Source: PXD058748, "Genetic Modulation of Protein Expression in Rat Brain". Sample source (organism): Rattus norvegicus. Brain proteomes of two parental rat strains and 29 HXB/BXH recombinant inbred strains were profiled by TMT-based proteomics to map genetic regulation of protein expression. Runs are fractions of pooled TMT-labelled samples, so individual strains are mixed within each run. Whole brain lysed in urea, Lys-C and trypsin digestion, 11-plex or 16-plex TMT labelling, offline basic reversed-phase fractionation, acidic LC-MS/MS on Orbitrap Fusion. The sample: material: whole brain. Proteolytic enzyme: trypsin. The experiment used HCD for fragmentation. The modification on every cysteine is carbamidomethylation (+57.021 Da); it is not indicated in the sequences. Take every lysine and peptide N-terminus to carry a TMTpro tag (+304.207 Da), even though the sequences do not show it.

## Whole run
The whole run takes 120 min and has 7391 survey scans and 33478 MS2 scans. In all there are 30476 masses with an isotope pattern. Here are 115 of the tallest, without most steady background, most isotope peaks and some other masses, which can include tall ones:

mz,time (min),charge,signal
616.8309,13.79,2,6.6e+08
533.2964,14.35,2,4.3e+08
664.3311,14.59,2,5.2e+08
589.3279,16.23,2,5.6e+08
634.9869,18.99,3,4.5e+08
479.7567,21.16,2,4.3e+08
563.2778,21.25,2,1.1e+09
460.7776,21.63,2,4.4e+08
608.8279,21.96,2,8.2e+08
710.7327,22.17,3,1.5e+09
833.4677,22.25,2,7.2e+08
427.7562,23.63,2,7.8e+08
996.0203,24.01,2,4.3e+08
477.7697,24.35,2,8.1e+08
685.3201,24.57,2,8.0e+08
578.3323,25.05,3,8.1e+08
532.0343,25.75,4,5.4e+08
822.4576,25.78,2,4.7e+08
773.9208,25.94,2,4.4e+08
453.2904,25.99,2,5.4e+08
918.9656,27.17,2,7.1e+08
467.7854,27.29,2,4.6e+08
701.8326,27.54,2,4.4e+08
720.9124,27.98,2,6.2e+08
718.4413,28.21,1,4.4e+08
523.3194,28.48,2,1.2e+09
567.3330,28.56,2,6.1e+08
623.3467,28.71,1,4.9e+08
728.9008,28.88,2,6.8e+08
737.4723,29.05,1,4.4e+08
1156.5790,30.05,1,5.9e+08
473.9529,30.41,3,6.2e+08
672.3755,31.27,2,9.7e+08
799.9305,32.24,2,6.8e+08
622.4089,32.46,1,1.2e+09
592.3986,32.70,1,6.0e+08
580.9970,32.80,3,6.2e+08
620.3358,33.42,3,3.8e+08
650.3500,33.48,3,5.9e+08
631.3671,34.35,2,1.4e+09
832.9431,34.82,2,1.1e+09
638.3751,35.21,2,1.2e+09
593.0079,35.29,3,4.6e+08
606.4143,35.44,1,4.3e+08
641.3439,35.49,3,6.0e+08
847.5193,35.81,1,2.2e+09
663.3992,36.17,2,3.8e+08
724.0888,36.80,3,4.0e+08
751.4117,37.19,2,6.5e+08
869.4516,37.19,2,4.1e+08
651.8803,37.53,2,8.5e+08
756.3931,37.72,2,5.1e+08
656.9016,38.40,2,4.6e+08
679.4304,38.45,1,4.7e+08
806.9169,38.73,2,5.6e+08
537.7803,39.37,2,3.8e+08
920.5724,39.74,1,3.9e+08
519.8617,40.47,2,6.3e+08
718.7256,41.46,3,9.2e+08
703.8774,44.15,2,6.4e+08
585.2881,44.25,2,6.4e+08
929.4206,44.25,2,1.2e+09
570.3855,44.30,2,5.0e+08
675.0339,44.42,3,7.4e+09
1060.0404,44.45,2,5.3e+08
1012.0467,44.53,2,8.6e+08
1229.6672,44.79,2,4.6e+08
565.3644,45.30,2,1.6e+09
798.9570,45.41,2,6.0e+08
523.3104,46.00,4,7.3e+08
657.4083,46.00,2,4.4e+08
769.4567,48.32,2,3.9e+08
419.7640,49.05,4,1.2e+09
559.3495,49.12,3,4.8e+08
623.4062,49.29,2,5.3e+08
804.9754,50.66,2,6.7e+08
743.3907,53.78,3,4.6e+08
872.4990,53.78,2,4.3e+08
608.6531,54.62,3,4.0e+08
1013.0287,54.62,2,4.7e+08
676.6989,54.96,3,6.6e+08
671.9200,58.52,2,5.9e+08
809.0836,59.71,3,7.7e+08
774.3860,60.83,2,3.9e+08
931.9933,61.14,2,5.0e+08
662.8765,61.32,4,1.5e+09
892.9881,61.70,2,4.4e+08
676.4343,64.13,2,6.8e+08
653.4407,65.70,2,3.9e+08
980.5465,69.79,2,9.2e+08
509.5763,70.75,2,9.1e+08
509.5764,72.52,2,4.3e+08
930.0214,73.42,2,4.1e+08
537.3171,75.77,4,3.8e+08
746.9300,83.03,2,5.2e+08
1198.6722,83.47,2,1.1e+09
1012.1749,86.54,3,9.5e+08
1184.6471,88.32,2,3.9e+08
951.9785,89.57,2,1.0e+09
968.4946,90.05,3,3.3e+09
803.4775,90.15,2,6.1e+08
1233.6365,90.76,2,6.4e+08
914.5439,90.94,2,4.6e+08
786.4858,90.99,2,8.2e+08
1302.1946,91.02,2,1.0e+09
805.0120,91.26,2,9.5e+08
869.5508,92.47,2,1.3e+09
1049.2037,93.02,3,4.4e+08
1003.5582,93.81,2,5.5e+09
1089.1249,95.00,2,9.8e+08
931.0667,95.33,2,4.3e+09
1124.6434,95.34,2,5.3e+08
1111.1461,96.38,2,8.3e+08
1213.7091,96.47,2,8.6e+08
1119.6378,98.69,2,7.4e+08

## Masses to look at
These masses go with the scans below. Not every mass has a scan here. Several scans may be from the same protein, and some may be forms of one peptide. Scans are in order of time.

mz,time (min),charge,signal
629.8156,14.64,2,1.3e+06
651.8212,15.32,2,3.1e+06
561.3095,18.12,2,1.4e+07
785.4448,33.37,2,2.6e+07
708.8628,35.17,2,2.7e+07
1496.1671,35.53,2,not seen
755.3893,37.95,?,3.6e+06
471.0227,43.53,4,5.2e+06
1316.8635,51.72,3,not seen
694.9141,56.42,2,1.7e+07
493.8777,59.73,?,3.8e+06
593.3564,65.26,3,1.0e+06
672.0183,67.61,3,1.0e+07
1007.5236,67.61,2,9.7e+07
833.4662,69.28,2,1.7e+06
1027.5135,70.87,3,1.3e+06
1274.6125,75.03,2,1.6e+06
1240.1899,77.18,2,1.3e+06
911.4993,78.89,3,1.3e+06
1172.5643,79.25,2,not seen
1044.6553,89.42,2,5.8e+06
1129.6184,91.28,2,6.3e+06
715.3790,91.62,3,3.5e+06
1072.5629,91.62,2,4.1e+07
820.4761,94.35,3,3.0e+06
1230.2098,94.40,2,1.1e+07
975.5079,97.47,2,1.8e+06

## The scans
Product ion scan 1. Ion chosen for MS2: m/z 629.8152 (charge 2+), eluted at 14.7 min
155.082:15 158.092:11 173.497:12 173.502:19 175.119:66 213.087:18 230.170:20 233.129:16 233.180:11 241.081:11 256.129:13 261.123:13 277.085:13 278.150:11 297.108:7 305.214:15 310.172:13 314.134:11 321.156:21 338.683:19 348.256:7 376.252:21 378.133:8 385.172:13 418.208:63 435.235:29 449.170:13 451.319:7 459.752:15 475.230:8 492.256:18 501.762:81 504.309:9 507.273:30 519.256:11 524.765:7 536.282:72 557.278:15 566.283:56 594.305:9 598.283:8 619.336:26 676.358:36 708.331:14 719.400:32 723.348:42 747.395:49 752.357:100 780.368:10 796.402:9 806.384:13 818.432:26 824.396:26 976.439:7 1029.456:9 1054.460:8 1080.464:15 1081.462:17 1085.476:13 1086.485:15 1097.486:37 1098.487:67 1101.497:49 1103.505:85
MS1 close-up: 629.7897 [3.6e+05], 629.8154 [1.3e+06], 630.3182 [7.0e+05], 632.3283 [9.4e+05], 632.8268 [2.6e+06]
Suggested sequence: SDSETPYR
P(correct): 95%
Assigned peaks:
752.36	y6
536.28	y4
175.12	y1
418.21	y3-NH3
723.35	b4
507.27	b2
435.24	y3
824.40	b5
321.16	y2-NH3
305.21	intact tag
806.38	b5-H2O
158.09	y1-NH3
519.26	y4-NH3
796.40	a5
594.31	b3

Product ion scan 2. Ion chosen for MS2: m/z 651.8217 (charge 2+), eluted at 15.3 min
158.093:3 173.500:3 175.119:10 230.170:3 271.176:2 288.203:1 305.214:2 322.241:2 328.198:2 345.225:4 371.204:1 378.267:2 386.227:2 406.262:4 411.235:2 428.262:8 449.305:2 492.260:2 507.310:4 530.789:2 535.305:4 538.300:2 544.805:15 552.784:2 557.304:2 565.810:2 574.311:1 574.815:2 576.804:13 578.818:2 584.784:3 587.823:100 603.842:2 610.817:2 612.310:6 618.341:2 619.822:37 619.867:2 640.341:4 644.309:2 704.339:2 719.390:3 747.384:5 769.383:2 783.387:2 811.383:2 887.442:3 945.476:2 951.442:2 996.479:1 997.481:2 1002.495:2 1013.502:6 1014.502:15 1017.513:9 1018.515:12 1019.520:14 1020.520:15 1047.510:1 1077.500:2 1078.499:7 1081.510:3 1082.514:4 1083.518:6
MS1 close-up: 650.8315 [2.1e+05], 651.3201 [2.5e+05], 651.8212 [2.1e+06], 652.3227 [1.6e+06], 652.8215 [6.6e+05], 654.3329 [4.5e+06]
Suggested sequence: TEM(ox)EM(ox)GLR
P(correct): 90%
Assigned peaks:
619.82	precursor-CH4SO++
175.12	y1
428.26	y4-CH4SO
747.38	b4-CH4SO
535.31	b2
406.26	b1
345.23	y3
507.31	a2
158.09	y1-NH3
328.20	y3-NH3
951.44	b6-CH4SO
618.34	b3-CH4SO
305.21	intact tag
492.26	y4
783.39	a4
811.38	b4
271.18	y2-NH3
557.30	y5-CH4SO
378.27	a1
704.34	y6-CH4SO
288.20	y2

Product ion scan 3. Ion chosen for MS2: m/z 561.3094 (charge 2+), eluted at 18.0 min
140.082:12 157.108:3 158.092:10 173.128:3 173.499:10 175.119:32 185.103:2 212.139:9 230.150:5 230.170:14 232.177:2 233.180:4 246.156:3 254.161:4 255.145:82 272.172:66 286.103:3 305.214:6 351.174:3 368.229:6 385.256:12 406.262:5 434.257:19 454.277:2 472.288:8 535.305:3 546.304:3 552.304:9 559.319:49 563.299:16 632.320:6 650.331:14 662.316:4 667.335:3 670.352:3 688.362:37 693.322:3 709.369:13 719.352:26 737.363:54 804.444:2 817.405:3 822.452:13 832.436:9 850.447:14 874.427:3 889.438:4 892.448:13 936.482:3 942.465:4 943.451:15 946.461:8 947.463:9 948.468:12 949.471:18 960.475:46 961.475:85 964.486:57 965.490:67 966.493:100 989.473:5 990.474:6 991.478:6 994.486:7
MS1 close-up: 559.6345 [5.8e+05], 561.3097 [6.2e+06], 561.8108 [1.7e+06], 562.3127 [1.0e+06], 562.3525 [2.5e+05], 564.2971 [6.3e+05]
Suggested sequence: EESSIPR
P(correct): 99%
Assigned peaks:
255.15	y2-NH3
272.17	y2
737.36	b4
559.32	y5
688.36	y6
175.12	y1
719.35	b4-H2O
434.26	b1
563.30	b2
850.45	b5
650.33	b3
822.45	a5
709.37	a4
385.26	y3
158.09	y1-NH3
832.44	b5-H2O
552.30	precursor-H2O++
472.29	y4
632.32	b3-H2O
305.21	intact tag
368.23	y3-NH3
406.26	a1
254.16	y2-H2O
670.35	y6-H2O
157.11	y1-H2O
535.31	a2
454.28	y4-H2O

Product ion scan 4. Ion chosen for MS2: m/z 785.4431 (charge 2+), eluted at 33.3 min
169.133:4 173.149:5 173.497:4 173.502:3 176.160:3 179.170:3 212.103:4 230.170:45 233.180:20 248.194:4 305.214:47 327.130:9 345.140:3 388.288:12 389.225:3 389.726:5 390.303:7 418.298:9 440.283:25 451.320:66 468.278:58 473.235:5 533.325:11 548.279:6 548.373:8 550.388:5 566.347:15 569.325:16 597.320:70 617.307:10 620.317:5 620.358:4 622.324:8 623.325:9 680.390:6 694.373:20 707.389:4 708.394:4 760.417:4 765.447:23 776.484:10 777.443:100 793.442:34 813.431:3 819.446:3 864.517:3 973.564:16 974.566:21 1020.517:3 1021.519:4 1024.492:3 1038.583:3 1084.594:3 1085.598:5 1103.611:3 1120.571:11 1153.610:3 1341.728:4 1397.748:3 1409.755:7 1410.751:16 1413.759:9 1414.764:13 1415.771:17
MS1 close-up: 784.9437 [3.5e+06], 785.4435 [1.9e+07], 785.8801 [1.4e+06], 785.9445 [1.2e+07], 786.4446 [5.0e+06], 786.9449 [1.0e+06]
Suggested sequence: YEPVPNDK
P(correct): 99%
Assigned peaks:
777.44	y4
597.32	b2
451.32	y1
468.28	b1
305.21	intact tag
793.44	b4
440.28	a1
765.45	a4
694.37	b3
569.33	a2
973.56	y6
566.35	y2
327.13	int. PND
680.39	y3
212.10	int. PN
760.42	y4-NH3
1084.59	y7-H2O
389.23	y4++

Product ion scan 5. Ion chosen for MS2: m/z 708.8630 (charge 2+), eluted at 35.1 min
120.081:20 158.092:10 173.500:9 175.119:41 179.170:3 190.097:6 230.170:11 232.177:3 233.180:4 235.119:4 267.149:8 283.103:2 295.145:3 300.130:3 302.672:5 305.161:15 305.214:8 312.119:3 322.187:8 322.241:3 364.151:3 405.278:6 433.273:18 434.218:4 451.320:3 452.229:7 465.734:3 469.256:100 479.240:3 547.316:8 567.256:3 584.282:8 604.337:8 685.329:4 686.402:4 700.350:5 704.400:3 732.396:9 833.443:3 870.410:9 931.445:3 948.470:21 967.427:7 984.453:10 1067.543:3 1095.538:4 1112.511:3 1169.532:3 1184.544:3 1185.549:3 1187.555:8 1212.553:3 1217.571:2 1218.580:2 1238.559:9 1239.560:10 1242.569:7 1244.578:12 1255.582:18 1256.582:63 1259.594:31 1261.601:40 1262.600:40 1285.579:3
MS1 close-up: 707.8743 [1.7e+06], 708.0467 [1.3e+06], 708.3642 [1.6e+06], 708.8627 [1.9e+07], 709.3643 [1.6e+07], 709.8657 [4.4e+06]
Suggested sequence: QNGQTDFFR
P(correct): 99%
Assigned peaks:
469.26	y3
175.12	y1
948.47	b6
120.08	immonium F
433.27	b1
305.16	y2-NH3
158.09	y1-NH3
984.45	y8
732.40	b4
870.41	y7
604.34	b3
584.28	y4
267.15	int. FF-CO
322.19	y2
547.32	b2
305.21	intact tag
967.43	y8-NH3
452.23	y3-NH3
405.28	a1
700.35	precursor-NH3++
685.33	y5
1095.54	b7
300.13	int. NGQ
567.26	y4-NH3
833.44	b5
364.15	int. TDF
295.15	int. FF
704.40	a4
1067.54	a7
931.45	b6-NH3

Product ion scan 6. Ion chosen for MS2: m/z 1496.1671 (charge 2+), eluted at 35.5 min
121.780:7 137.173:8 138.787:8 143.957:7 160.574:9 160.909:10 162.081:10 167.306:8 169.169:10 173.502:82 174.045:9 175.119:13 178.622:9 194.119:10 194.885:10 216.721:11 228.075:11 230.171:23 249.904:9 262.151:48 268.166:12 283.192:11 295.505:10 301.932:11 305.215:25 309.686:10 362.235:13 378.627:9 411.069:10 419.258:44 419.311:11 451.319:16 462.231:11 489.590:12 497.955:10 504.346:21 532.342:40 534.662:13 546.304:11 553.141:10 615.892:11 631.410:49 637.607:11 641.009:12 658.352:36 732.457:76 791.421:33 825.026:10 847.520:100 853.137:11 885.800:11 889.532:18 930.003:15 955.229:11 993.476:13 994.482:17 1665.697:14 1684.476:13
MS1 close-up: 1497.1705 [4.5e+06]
Suggested sequence: GNSLDSDECSLSSGTQSSGCPVAESR
P(correct): 90%
Assigned peaks:
262.15	y2
658.35	y6
791.42	b5
305.22	intact tag
362.24	b1
175.12	y1
993.48	b7
462.23	y4

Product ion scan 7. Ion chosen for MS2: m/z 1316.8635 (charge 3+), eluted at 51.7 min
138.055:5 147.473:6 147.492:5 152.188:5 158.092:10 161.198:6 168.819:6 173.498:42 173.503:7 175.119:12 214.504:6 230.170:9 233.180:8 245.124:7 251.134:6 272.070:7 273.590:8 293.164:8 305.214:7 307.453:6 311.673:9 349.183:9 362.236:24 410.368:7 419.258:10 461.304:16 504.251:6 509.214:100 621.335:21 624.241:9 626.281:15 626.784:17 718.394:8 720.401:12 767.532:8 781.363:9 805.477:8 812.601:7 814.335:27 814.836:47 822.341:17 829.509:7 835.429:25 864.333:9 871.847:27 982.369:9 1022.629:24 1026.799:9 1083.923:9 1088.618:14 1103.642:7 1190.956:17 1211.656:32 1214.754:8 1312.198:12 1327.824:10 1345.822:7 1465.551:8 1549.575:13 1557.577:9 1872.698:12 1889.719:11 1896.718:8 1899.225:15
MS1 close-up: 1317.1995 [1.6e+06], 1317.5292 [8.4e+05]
Suggested sequence: GVCVDGQCICDSEYSGDDCSELRCPTDCSSR
P(correct): 99%
Assigned peaks:
509.21	y4
814.84	y13++ M+1
871.85	y14++
814.34	y13++
835.43	b5
362.24	b1
621.34	b3
626.78	y10++ M+1
1190.96	y20++
822.34	y7
461.30	b2
626.28	y10++
175.12	y1
720.40	b4
158.09	y1-NH3
982.37	y8
624.24	y5
1557.58	y26++
349.18	y3
1896.72	y16-H2O
245.12	y2-NH3
305.21	intact tag

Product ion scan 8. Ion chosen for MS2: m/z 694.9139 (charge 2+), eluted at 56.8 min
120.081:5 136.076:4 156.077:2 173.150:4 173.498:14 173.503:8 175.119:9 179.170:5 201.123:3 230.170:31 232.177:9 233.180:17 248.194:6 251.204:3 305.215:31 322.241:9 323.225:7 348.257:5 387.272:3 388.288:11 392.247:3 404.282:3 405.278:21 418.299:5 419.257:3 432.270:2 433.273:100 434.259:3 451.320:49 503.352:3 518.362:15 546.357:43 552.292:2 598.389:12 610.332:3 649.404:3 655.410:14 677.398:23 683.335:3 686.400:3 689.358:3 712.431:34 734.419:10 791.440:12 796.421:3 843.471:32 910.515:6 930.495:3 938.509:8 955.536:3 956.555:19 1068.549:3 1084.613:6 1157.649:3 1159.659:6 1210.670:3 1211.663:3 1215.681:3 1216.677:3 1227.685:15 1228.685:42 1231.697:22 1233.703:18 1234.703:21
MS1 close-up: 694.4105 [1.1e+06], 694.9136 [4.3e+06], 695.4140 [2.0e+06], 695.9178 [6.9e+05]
Suggested sequence: QIMGGFK
P(correct): 99%
Assigned peaks:
433.27	b1
451.32	y1
546.36	b2
712.43	y4
843.47	y5
305.22	intact tag
677.40	b3
405.28	a1
956.56	y6
518.36	a2
655.41	y3
598.39	y2
791.44	b5
734.42	b4
938.51	b6
910.52	a6
120.08	immonium F
649.40	a3
686.40	precursor-NH3++

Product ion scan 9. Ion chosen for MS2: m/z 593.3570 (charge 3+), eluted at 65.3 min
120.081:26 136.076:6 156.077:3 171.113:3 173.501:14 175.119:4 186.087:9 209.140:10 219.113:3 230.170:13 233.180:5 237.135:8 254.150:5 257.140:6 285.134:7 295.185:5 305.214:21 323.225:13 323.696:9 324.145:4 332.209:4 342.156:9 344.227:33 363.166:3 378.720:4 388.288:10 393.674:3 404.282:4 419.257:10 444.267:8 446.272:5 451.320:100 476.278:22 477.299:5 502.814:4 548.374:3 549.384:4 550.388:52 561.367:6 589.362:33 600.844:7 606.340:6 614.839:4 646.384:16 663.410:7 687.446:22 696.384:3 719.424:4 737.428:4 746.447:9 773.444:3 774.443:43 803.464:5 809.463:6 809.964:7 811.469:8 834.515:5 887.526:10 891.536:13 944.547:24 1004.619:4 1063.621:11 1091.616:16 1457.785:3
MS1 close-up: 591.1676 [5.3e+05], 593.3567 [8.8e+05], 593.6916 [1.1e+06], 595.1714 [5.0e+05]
Suggested sequence: NGLGQLGFHVK
P(correct): 99%
Assigned peaks:
451.32	y1
550.39	y2
774.44	b5
344.23	y3++
589.36	b3
120.08	immonium F
944.55	b7
476.28	b2
687.45	y3
305.21	intact tag
1091.62	b8
646.38	b4
891.54	y5
1063.62	a8
887.53	b6
209.14	int. HV-CO
419.26	b1
342.16	int. GFH
186.09	int. GQ
746.45	a5
237.14	int. HV
285.13	int. FH
561.37	a3
257.14	int. FH-CO
446.27	y5++
834.52	y4
614.84	b9++
502.81	y6++
1004.62	y6
171.11	int. GL

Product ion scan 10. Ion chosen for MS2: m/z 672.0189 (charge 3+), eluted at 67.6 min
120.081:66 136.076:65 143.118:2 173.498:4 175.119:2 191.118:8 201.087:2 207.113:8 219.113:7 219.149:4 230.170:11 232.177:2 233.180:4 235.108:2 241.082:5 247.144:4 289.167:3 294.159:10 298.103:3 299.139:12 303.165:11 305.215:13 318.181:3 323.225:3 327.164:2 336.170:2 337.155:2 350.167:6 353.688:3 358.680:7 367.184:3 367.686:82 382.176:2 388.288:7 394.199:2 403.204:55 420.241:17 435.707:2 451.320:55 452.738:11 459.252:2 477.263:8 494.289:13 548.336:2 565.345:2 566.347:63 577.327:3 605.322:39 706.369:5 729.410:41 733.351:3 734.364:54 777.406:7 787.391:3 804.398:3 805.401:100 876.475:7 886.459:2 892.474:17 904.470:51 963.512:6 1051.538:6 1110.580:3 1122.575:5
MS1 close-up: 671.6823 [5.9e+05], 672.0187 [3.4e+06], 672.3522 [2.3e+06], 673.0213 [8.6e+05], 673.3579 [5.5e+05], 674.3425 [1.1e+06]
Suggested sequence: DGQEAVFAYYDK
P(correct): 99%
Assigned peaks:
805.40	b5
120.08	immonium F
136.08	immonium Y
566.35	y2
451.32	y1
734.36	b4
904.47	b6
729.41	y3
605.32	b3
420.24	b1
892.47	y4
305.22	intact tag
477.26	b2
191.12	int. FA-CO
207.11	int. AY-CO
876.48	a6
777.41	a5
219.11	int. FA
1051.54	b7
963.51	y5
1122.58	b8
706.37	a4
219.15	int. VF-CO
247.14	int. VF
1110.58	y6
577.33	a3
787.39	b5-H2O
318.18	int. AVF
382.18	int. FAY
548.34	y2-H2O
235.11	int. AY
201.09	int. EA
459.25	b2-H2O
886.46	b6-H2O

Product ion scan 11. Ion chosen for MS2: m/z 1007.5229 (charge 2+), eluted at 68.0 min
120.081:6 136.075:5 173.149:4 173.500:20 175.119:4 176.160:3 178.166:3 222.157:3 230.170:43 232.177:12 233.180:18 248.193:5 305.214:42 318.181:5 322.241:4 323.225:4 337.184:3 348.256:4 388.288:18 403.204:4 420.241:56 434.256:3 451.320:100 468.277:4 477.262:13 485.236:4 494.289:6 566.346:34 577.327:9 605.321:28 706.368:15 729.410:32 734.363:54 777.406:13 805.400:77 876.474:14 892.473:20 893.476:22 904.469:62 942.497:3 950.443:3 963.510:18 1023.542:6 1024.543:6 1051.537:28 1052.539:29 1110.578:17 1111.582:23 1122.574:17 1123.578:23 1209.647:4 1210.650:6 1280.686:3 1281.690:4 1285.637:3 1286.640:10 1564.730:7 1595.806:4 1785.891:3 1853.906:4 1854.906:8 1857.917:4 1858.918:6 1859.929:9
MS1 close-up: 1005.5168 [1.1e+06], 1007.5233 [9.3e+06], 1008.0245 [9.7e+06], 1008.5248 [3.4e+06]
Same neutral mass as scan 10, at another charge and at about the same time. Recurring here: scan 10's b7, b8, y1, y2, y3, y4, y5 and y6.
Suggested sequence: DGQEAVFAYYDK
P(correct): 99%
Assigned peaks:
451.32	y1
805.40	b5
904.47	b6
420.24	b1
734.36	b4
305.21	intact tag
566.35	y2
729.41	y3
1052.54	b7 M+1
605.32	b3
1051.54	b7
1123.58	b8 M+1
1111.58	y6 M+1
893.48	y4 M+1
892.47	y4
963.51	y5
1122.57	b8
1110.58	y6
706.37	a4
876.47	a6
777.41	a5
477.26	b2
577.33	a3
120.08	immonium F
1024.54	a7 M+1
1023.54	a7
318.18	int. AVF
136.08	immonium Y
1281.69	y8 M+1
1209.65	y7
1285.64	b9
1280.69	y8

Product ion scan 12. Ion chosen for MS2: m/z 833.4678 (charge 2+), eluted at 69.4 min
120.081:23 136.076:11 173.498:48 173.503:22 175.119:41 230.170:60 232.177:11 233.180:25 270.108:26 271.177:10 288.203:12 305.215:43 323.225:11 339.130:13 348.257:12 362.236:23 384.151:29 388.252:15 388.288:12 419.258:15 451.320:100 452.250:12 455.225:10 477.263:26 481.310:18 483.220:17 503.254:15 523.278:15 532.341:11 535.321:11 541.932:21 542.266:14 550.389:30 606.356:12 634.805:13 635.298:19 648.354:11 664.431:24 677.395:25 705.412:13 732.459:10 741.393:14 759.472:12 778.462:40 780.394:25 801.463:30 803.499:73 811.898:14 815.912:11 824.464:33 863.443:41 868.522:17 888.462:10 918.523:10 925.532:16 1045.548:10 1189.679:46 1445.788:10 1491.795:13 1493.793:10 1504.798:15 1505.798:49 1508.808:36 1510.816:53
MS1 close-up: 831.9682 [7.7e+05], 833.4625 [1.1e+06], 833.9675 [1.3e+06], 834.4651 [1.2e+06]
Suggested sequence: GDGTLDVTITTLR
P(correct): 99%
Assigned peaks:
803.50	y7
1189.68	y11
305.22	intact tag
863.44	b6
175.12	y1
824.46	precursor-H2O++
477.26	b2
362.24	b1
288.20	y2
918.52	y8
1045.55	b8-H2O
271.18	y2-NH3

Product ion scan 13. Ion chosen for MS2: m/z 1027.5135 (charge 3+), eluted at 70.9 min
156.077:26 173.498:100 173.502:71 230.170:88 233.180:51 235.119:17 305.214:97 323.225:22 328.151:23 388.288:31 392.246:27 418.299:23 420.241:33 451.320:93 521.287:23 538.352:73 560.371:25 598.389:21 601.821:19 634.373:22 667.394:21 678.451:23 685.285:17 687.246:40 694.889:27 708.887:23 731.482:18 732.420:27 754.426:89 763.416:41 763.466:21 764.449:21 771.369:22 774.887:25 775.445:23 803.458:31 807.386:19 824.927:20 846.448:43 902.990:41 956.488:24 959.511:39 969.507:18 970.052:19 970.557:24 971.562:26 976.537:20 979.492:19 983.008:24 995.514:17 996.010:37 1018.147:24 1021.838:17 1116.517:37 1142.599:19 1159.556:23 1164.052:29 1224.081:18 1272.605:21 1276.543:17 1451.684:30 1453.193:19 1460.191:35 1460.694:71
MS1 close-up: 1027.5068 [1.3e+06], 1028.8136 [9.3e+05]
Suggested sequence: SEIEGRPETIFQLCCSDSESK
P(correct): 99%
Assigned peaks:
305.21	intact tag
451.32	y1
754.43	y4
538.35	y2
846.45	b12++
902.99	b13++
763.42	b4
959.51	b6-NH3
1116.52	y7
1164.05	b17++
392.25	b1
983.01	b14++
956.49	y6
1159.56	y17++
521.29	b2
708.89	b10++
328.15	int. PET
634.37	b3
667.39	y3
976.54	b6
601.82	b8++
1224.08	y18++
1021.84	precursor-NH3+++
1276.54	y8

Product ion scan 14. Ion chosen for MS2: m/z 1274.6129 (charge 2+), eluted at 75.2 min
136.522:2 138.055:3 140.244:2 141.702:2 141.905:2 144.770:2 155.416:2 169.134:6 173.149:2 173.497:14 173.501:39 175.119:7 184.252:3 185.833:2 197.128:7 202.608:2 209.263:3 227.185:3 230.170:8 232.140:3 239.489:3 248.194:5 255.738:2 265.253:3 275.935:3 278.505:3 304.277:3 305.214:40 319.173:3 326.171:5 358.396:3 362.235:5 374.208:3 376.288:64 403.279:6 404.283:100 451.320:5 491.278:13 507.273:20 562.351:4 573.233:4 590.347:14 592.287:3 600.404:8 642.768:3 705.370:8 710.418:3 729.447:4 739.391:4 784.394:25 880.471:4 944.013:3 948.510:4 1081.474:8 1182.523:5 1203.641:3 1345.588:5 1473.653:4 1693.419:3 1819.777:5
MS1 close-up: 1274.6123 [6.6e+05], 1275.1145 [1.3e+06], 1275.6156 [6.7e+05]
Suggested sequence: VPVESCVQYTSCELCLGSR
P(correct): 99%
Assigned peaks:
404.28	b1
376.29	a1
305.21	intact tag
705.37	y6
1081.47	y9
600.40	b3
197.13	int. PV
175.12	y1
169.13	int. PV-CO
1345.59	y11
326.17	int. PVE
1182.52	y10
1819.78	y15
1473.65	y12
729.45	b4
573.23	int. PVESC
319.17	y3
1203.64	b8
592.29	y5

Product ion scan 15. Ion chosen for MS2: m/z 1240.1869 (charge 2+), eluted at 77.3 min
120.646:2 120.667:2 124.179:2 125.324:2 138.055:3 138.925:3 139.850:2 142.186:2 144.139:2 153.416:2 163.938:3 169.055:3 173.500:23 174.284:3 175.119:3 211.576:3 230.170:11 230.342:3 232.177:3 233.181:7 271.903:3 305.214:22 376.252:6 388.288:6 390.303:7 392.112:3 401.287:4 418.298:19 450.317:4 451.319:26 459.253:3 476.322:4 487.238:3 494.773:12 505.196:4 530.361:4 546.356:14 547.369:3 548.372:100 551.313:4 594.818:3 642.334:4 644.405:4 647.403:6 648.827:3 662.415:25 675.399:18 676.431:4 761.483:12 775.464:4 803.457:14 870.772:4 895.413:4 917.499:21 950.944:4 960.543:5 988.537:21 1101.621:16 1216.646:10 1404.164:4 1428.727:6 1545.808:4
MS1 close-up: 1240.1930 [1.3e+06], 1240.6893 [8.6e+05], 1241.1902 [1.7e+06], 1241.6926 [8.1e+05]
Suggested sequence: LQEQNAIDM(ox)EIIVNPK
P(correct): 99%
Assigned peaks:
548.37	y2
451.32	y1
662.42	y3
305.21	intact tag
917.50	b5
988.54	b6
418.30	b1
675.40	b3
1101.62	b7
803.46	b4
546.36	b2
761.48	y4
1216.65	b8
390.30	a1
1428.73	b10-CH4SO
647.40	a3
960.54	a6
775.46	a4
644.41	y3-H2O
530.36	y2-H2O
505.20	int. IDM(ox)E
392.11	int. DM(ox)E

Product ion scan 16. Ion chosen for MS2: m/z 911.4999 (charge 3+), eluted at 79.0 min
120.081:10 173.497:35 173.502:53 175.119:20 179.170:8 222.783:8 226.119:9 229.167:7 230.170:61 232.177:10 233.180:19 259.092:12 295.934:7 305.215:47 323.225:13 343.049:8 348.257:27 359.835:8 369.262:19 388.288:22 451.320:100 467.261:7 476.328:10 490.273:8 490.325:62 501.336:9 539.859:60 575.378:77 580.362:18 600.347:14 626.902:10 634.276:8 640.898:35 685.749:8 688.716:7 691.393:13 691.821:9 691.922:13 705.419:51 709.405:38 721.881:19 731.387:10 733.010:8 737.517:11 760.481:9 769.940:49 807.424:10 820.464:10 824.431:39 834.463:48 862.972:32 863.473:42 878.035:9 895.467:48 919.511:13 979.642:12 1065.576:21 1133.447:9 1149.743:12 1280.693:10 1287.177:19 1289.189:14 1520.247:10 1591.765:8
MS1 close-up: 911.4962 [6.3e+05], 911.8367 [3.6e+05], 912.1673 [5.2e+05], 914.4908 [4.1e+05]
Suggested sequence: KLEVAMEEEGLADEEK
P(correct): 99%
Assigned peaks:
451.32	y1
575.38	b5++
490.33	b3++
539.86	b4++
705.42	b7++
769.94	b8++
895.47	y5
834.46	b9++
305.22	intact tag
863.47	b10++ M+1
824.43	y4
709.41	y3
640.90	b6++
862.97	b10++
1065.58	y7
369.26	b1++
580.36	y2
691.39	y3-H2O
919.51	b11++
979.64	b3
1149.74	b5
259.09	int. EE
737.52	b1

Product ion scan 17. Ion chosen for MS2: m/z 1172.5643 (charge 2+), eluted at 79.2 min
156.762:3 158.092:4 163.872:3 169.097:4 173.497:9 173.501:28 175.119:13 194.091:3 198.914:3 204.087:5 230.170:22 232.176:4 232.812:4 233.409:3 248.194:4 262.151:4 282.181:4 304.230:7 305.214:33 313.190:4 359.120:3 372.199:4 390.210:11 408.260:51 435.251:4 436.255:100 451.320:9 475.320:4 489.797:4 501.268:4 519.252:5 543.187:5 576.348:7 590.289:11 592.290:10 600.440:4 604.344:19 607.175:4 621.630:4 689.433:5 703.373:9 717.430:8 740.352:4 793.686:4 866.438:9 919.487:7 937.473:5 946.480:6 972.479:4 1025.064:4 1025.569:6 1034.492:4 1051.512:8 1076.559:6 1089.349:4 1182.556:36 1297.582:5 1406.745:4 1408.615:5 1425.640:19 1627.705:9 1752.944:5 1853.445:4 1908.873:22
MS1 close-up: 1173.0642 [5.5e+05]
Suggested sequence: MPAISDQDMNAYLAEQSR
P(correct): 99%
Assigned peaks:
436.26	b1
408.26	a1
1182.56	y10
305.21	intact tag
1908.87	y17
1425.64	y12
604.34	b3
175.12	y1
390.21	y3
590.29	y5
866.44	y7
1627.71	y14
703.37	y6
717.43	b4
1051.51	y9
576.35	a3
919.49	b6
1297.58	y11
689.43	a4
1408.62	y12-NH3
519.25	y4
937.47	y8
158.09	y1-NH3
169.10	int. PA
262.15	y2
282.18	int. PAI
372.20	y3-H2O
1034.49	y9-NH3
359.12	int. DQD

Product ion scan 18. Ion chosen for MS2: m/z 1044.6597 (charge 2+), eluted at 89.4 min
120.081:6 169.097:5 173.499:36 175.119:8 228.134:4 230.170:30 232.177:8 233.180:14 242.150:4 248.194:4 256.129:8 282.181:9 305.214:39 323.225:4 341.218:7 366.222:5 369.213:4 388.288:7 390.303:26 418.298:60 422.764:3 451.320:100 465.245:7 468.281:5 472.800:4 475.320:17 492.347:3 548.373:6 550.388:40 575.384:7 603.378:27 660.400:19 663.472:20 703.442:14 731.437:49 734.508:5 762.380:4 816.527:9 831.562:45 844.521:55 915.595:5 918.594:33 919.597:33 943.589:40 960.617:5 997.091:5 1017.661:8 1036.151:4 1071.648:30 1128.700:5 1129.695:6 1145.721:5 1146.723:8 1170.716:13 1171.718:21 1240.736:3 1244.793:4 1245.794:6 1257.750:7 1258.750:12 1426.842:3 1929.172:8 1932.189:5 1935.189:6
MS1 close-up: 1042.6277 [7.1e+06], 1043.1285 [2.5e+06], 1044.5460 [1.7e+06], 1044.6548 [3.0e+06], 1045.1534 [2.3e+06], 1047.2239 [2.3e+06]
Suggested sequence: LGQGALVQVSPALVK
P(correct): 99%
Assigned peaks:
451.32	y1
418.30	b1
844.52	b6
731.44	b5
831.56	y5
550.39	y2
943.59	b7
305.21	intact tag
918.59	y6
919.60	y6 M+1
1071.65	b8
603.38	b3
390.30	a1
663.47	y3
660.40	b4
475.32	b2
703.44	a5
1170.72	b9
816.53	a6
282.18	int. PAL
256.13	int. SPA
1017.66	y7
575.38	a3
341.22	int. LVQ
1257.75	b10
1129.70	y8-NH3 M+1
1145.72	y8
915.60	a7
734.51	y4
1128.70	y8-NH3
169.10	int. PA
228.13	int. VQ
1036.15	precursor-NH3++
369.21	int. SPAL
242.15	int. GAL
1244.79	y9

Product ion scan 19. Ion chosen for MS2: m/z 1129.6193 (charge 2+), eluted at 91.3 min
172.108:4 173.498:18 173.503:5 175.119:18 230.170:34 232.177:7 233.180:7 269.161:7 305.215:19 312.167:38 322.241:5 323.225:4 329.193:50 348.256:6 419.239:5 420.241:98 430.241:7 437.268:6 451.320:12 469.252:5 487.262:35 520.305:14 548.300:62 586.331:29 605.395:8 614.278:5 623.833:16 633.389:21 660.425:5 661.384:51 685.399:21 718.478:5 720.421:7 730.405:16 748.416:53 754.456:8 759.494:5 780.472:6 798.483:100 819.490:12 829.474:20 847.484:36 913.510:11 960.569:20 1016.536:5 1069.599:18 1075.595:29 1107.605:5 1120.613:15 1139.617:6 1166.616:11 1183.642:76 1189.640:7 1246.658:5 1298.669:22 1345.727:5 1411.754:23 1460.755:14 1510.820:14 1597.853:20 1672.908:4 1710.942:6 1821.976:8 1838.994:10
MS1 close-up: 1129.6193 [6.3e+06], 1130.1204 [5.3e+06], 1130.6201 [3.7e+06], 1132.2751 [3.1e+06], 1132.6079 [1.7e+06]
Suggested sequence: DQLSVLDNGVDIVVGTPGR
P(correct): 99%
Assigned peaks:
798.48	y8
420.24	b1
1183.64	y12
548.30	b2
748.42	b4
661.38	b3
329.19	y3
312.17	y3-NH3
847.48	b5
487.26	y5
1075.60	b7
586.33	y6
1411.75	y14
1298.67	y13
685.40	y7
633.39	a3
829.47	b5-H2O
960.57	b6
1597.85	y16
305.22	intact tag
175.12	y1
1069.60	y11
730.41	b4-H2O
1120.61	precursor-H2O++
1510.82	y15
1460.76	b11
520.31	a2
819.49	a5
1166.62	y12-NH3
913.51	y9
1838.99	y18
1821.98	y18-NH3
1189.64	b8
720.42	a4
430.24	y4
780.47	y8-H2O
1710.94	y17
469.25	y5-H2O
1345.73	b10
1246.66	b9
1672.91	b13

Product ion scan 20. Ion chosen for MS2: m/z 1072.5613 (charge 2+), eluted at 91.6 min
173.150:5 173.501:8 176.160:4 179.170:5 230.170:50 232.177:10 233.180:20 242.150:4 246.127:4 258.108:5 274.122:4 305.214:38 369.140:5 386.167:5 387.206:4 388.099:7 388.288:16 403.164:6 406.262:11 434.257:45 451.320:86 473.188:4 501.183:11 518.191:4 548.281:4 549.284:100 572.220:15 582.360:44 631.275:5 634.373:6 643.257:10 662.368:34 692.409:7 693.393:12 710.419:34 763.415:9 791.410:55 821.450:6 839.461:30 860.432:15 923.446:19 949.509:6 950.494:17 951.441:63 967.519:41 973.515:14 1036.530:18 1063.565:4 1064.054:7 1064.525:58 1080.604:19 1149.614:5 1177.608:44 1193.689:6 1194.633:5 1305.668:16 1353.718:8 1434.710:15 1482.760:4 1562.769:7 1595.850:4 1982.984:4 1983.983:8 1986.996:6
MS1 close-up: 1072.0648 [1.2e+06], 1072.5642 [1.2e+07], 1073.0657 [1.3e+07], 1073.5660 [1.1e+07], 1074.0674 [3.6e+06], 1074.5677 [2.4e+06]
Suggested sequence: EDLECLIQEQMK
P(correct): 99%
Assigned peaks:
549.28	b2
451.32	y1
951.44	b5
1064.53	b6
791.41	b4
434.26	b1
582.36	y2
1177.61	b7
967.52	y5
305.21	intact tag
710.42	y3
662.37	b3
839.46	y4
1080.60	y6
923.45	a5
1036.53	a6
950.49	y5-NH3
1305.67	b8
1434.71	b9
693.39	y3-NH3
406.26	a1
763.42	a4
1353.72	y8
1064.05	precursor-NH3++
692.41	y3-H2O
1562.77	b10
403.16	int. LEC
821.45	y4-H2O
634.37	a3
1193.69	y7
949.51	y5-H2O
1149.61	a7
258.11	int. QE
386.17	int. QEQ
274.12	int. CL
1482.76	y9
387.21	int. CLI
242.15	int. IQ
518.19	int. DLEC
246.13	int. CL-CO
1063.57	precursor-H2O++
1595.85	y10

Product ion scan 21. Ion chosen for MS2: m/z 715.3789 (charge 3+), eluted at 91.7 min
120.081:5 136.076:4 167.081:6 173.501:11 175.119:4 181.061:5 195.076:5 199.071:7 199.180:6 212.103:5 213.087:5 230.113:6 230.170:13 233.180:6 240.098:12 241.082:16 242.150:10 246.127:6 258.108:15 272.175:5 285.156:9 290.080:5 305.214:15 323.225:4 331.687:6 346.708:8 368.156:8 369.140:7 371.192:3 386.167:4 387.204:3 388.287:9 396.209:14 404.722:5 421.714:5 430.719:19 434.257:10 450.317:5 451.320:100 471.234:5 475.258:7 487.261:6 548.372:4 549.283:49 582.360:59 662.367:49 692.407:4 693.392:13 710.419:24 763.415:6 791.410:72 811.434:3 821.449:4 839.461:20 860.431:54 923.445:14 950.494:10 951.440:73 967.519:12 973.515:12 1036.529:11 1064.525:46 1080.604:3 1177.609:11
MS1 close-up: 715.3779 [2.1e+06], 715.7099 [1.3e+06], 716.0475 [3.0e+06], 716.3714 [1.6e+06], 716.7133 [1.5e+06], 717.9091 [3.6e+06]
The same neutral mass as scan 20, at another charge and at about the same time. The peaks in common include scan 20's b6, b7, y1, y2, y3, y4, y5 and y6.
Suggested sequence: EDLECLIQEQMK
P(correct): 99%
Assigned peaks:
451.32	y1
951.44	b5
791.41	b4
582.36	y2
662.37	b3
549.28	b2
1064.53	b6
710.42	y3
839.46	y4
258.11	int. QE
305.21	intact tag
923.45	a5
693.39	y3-NH3
240.10	int. QE-H2O
967.52	y5
1177.61	b7
1036.53	a6
434.26	b1
242.15	int. IQ
950.49	y5-NH3
368.16	int. QEQ-H2O
475.26	y5-H2O++
763.42	a4
230.11	int. QE-CO
290.08	int. EC
692.41	y3-H2O
821.45	y4-H2O
386.17	int. QEQ
371.19	int. IQE
387.20	int. CLI
1080.60	y6

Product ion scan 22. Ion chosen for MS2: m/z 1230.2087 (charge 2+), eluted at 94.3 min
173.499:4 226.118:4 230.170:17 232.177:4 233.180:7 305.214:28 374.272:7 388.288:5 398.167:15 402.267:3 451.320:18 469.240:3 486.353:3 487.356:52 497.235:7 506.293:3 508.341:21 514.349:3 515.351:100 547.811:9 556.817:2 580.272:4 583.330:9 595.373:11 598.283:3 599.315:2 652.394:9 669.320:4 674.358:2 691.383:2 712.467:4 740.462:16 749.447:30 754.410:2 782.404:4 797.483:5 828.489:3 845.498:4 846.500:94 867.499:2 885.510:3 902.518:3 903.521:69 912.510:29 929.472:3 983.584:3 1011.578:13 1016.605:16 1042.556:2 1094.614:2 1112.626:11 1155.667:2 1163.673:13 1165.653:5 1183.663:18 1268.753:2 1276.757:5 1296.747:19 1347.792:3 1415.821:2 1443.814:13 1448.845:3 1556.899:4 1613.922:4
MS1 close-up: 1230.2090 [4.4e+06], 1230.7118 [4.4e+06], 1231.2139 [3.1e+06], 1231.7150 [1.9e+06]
Suggested sequence: PLPQGDVTALFLGPPGSGK
P(correct): 99%
Assigned peaks:
515.35	b2
846.50	y6
903.52	y7
487.36	a2
749.45	y5
912.51	b6
305.21	intact tag
508.34	y2
1296.75	b10
451.32	y1
1183.66	b9
740.46	b4
1016.61	y8
398.17	int. PQGD
1443.81	b11
1163.67	y9
1011.58	b7
1112.63	b8
595.37	y3
652.39	y4
374.27	a1
497.24	int. PQGDV
1165.65	b9-H2O
1276.76	y10
797.48	b5
712.47	a4
1556.90	b12
226.12	int. PQ
1613.92	b13
1448.85	y12
828.49	y6-H2O
598.28	int. PQGDVT
983.58	a7
1347.79	y11
885.51	y7-H2O
402.27	b1
1415.82	a11
1094.61	b8-H2O
1268.75	a10
1155.67	a9

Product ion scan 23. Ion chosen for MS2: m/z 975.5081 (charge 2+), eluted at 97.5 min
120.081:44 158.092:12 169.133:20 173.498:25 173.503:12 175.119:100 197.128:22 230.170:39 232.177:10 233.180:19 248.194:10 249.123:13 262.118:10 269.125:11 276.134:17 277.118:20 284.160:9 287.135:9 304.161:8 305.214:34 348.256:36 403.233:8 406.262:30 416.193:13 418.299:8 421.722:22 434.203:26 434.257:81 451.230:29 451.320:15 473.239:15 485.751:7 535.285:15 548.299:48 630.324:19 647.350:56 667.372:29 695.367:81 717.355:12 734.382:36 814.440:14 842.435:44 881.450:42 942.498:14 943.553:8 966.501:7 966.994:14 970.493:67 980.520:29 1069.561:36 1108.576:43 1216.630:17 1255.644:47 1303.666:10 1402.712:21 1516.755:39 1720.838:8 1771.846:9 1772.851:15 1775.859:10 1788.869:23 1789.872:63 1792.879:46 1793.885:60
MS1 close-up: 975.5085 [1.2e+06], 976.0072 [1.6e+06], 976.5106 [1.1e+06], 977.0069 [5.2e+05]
Suggested sequence: ENFFQVFSPVFER
P(correct): 99%
Assigned peaks:
175.12	y1
695.37	b3
434.26	b1
970.49	b5
647.35	y5
548.30	b2
1255.64	y10
120.08	immonium F
842.44	b4
1108.58	y9
881.45	y7
1516.76	y12
734.38	y6
1069.56	b6
305.21	intact tag
406.26	a1
451.23	y3
667.37	a3
980.52	y8
434.20	y3-NH3
197.13	int. PV
1402.71	y11
169.13	int. PV-CO
277.12	int. FE
630.32	y5-NH3
276.13	int. FQ
1216.63	b7
473.24	int. PVFE
966.99	precursor-NH3++
942.50	a5
814.44	a4
249.12	int. FE-CO
717.36	y6-NH3
158.09	y1-NH3
262.12	int. NF
1303.67	b8
287.14	y2-NH3
284.16	int. SPV
304.16	y2
966.50	precursor-H2O++

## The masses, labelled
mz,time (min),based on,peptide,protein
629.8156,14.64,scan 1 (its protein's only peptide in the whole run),SDSETPYR,Cox18 (rests on one peptide)
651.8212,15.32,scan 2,TEM(ox)EM(ox)GLR,Hk1
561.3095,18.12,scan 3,EESSIPR,Hccs
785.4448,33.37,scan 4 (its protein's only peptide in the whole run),YEPVPNDK,Shfl (rests on one peptide)
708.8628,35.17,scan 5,QNGQTDFFR,Tnr
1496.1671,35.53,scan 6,GNSLDSDECSLSSGTQSSGCPVAESR,Tiam2
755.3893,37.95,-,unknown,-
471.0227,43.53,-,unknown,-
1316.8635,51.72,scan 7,GVCVDGQCICDSEYSGDDCSELRCPTDCSSR,Tnr
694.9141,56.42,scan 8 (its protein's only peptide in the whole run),QIMGGFK,Pacsin1 (rests on one peptide)
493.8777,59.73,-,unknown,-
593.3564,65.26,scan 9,NGLGQLGFHVK,Sipa1l3
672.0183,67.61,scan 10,DGQEAVFAYYDK,Tnr
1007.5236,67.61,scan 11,DGQEAVFAYYDK,Tnr
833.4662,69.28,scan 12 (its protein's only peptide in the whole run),GDGTLDVTITTLR,Lrfn1 (rests on one peptide)
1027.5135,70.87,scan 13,SEIEGRPETIFQLCCSDSESK,Tiam2
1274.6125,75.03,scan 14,VPVESCVQYTSCELCLGSR,a variant or close relative of Plxna4
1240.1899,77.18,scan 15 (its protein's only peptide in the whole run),LQEQNAIDM(ox)EIIVNPK,Ugp2 (rests on one peptide)
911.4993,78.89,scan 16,KLEVAMEEEGLADEEK,Stk38l
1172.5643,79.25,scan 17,MPAISDQDMNAYLAEQSR,Plxna4
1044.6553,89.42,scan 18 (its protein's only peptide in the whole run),LGQGALVQVSPALVK,Exosc2 (rests on one peptide)
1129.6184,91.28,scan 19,DQLSVLDNGVDIVVGTPGR,Ddx1
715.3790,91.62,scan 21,EDLECLIQEQMK,Add3 (or a close relative)
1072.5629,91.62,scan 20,EDLECLIQEQMK,Add3 (or a close relative)
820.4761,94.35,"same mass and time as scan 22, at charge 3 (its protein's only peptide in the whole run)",PLPQGDVTALFLGPPGSGK,Irgq (rests on one peptide)
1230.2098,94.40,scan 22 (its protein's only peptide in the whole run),PLPQGDVTALFLGPPGSGK,Irgq (rests on one peptide)
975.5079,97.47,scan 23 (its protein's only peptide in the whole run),ENFFQVFSPVFER,Dnajc2 (rests on one peptide)

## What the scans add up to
- Scans 5, 7, 10 and 11: 3 peptides of Tenascin-R (Tnr, Q05546). These scans cover residues 212-242, 1182-1190 and 1230-1241 of its 1356 residues.
- Scans 6 and 13: 2 peptides of TIAM Rac1 associated GEF 2 (Tiam2, D3ZMS5). These scans cover residues 1442-1462 and 1532-1557 of its 1714 residues.
- Scans 14 and 17: 2 peptides of Plexin-A4 (Plxna4, D3ZES7) or of its close relatives.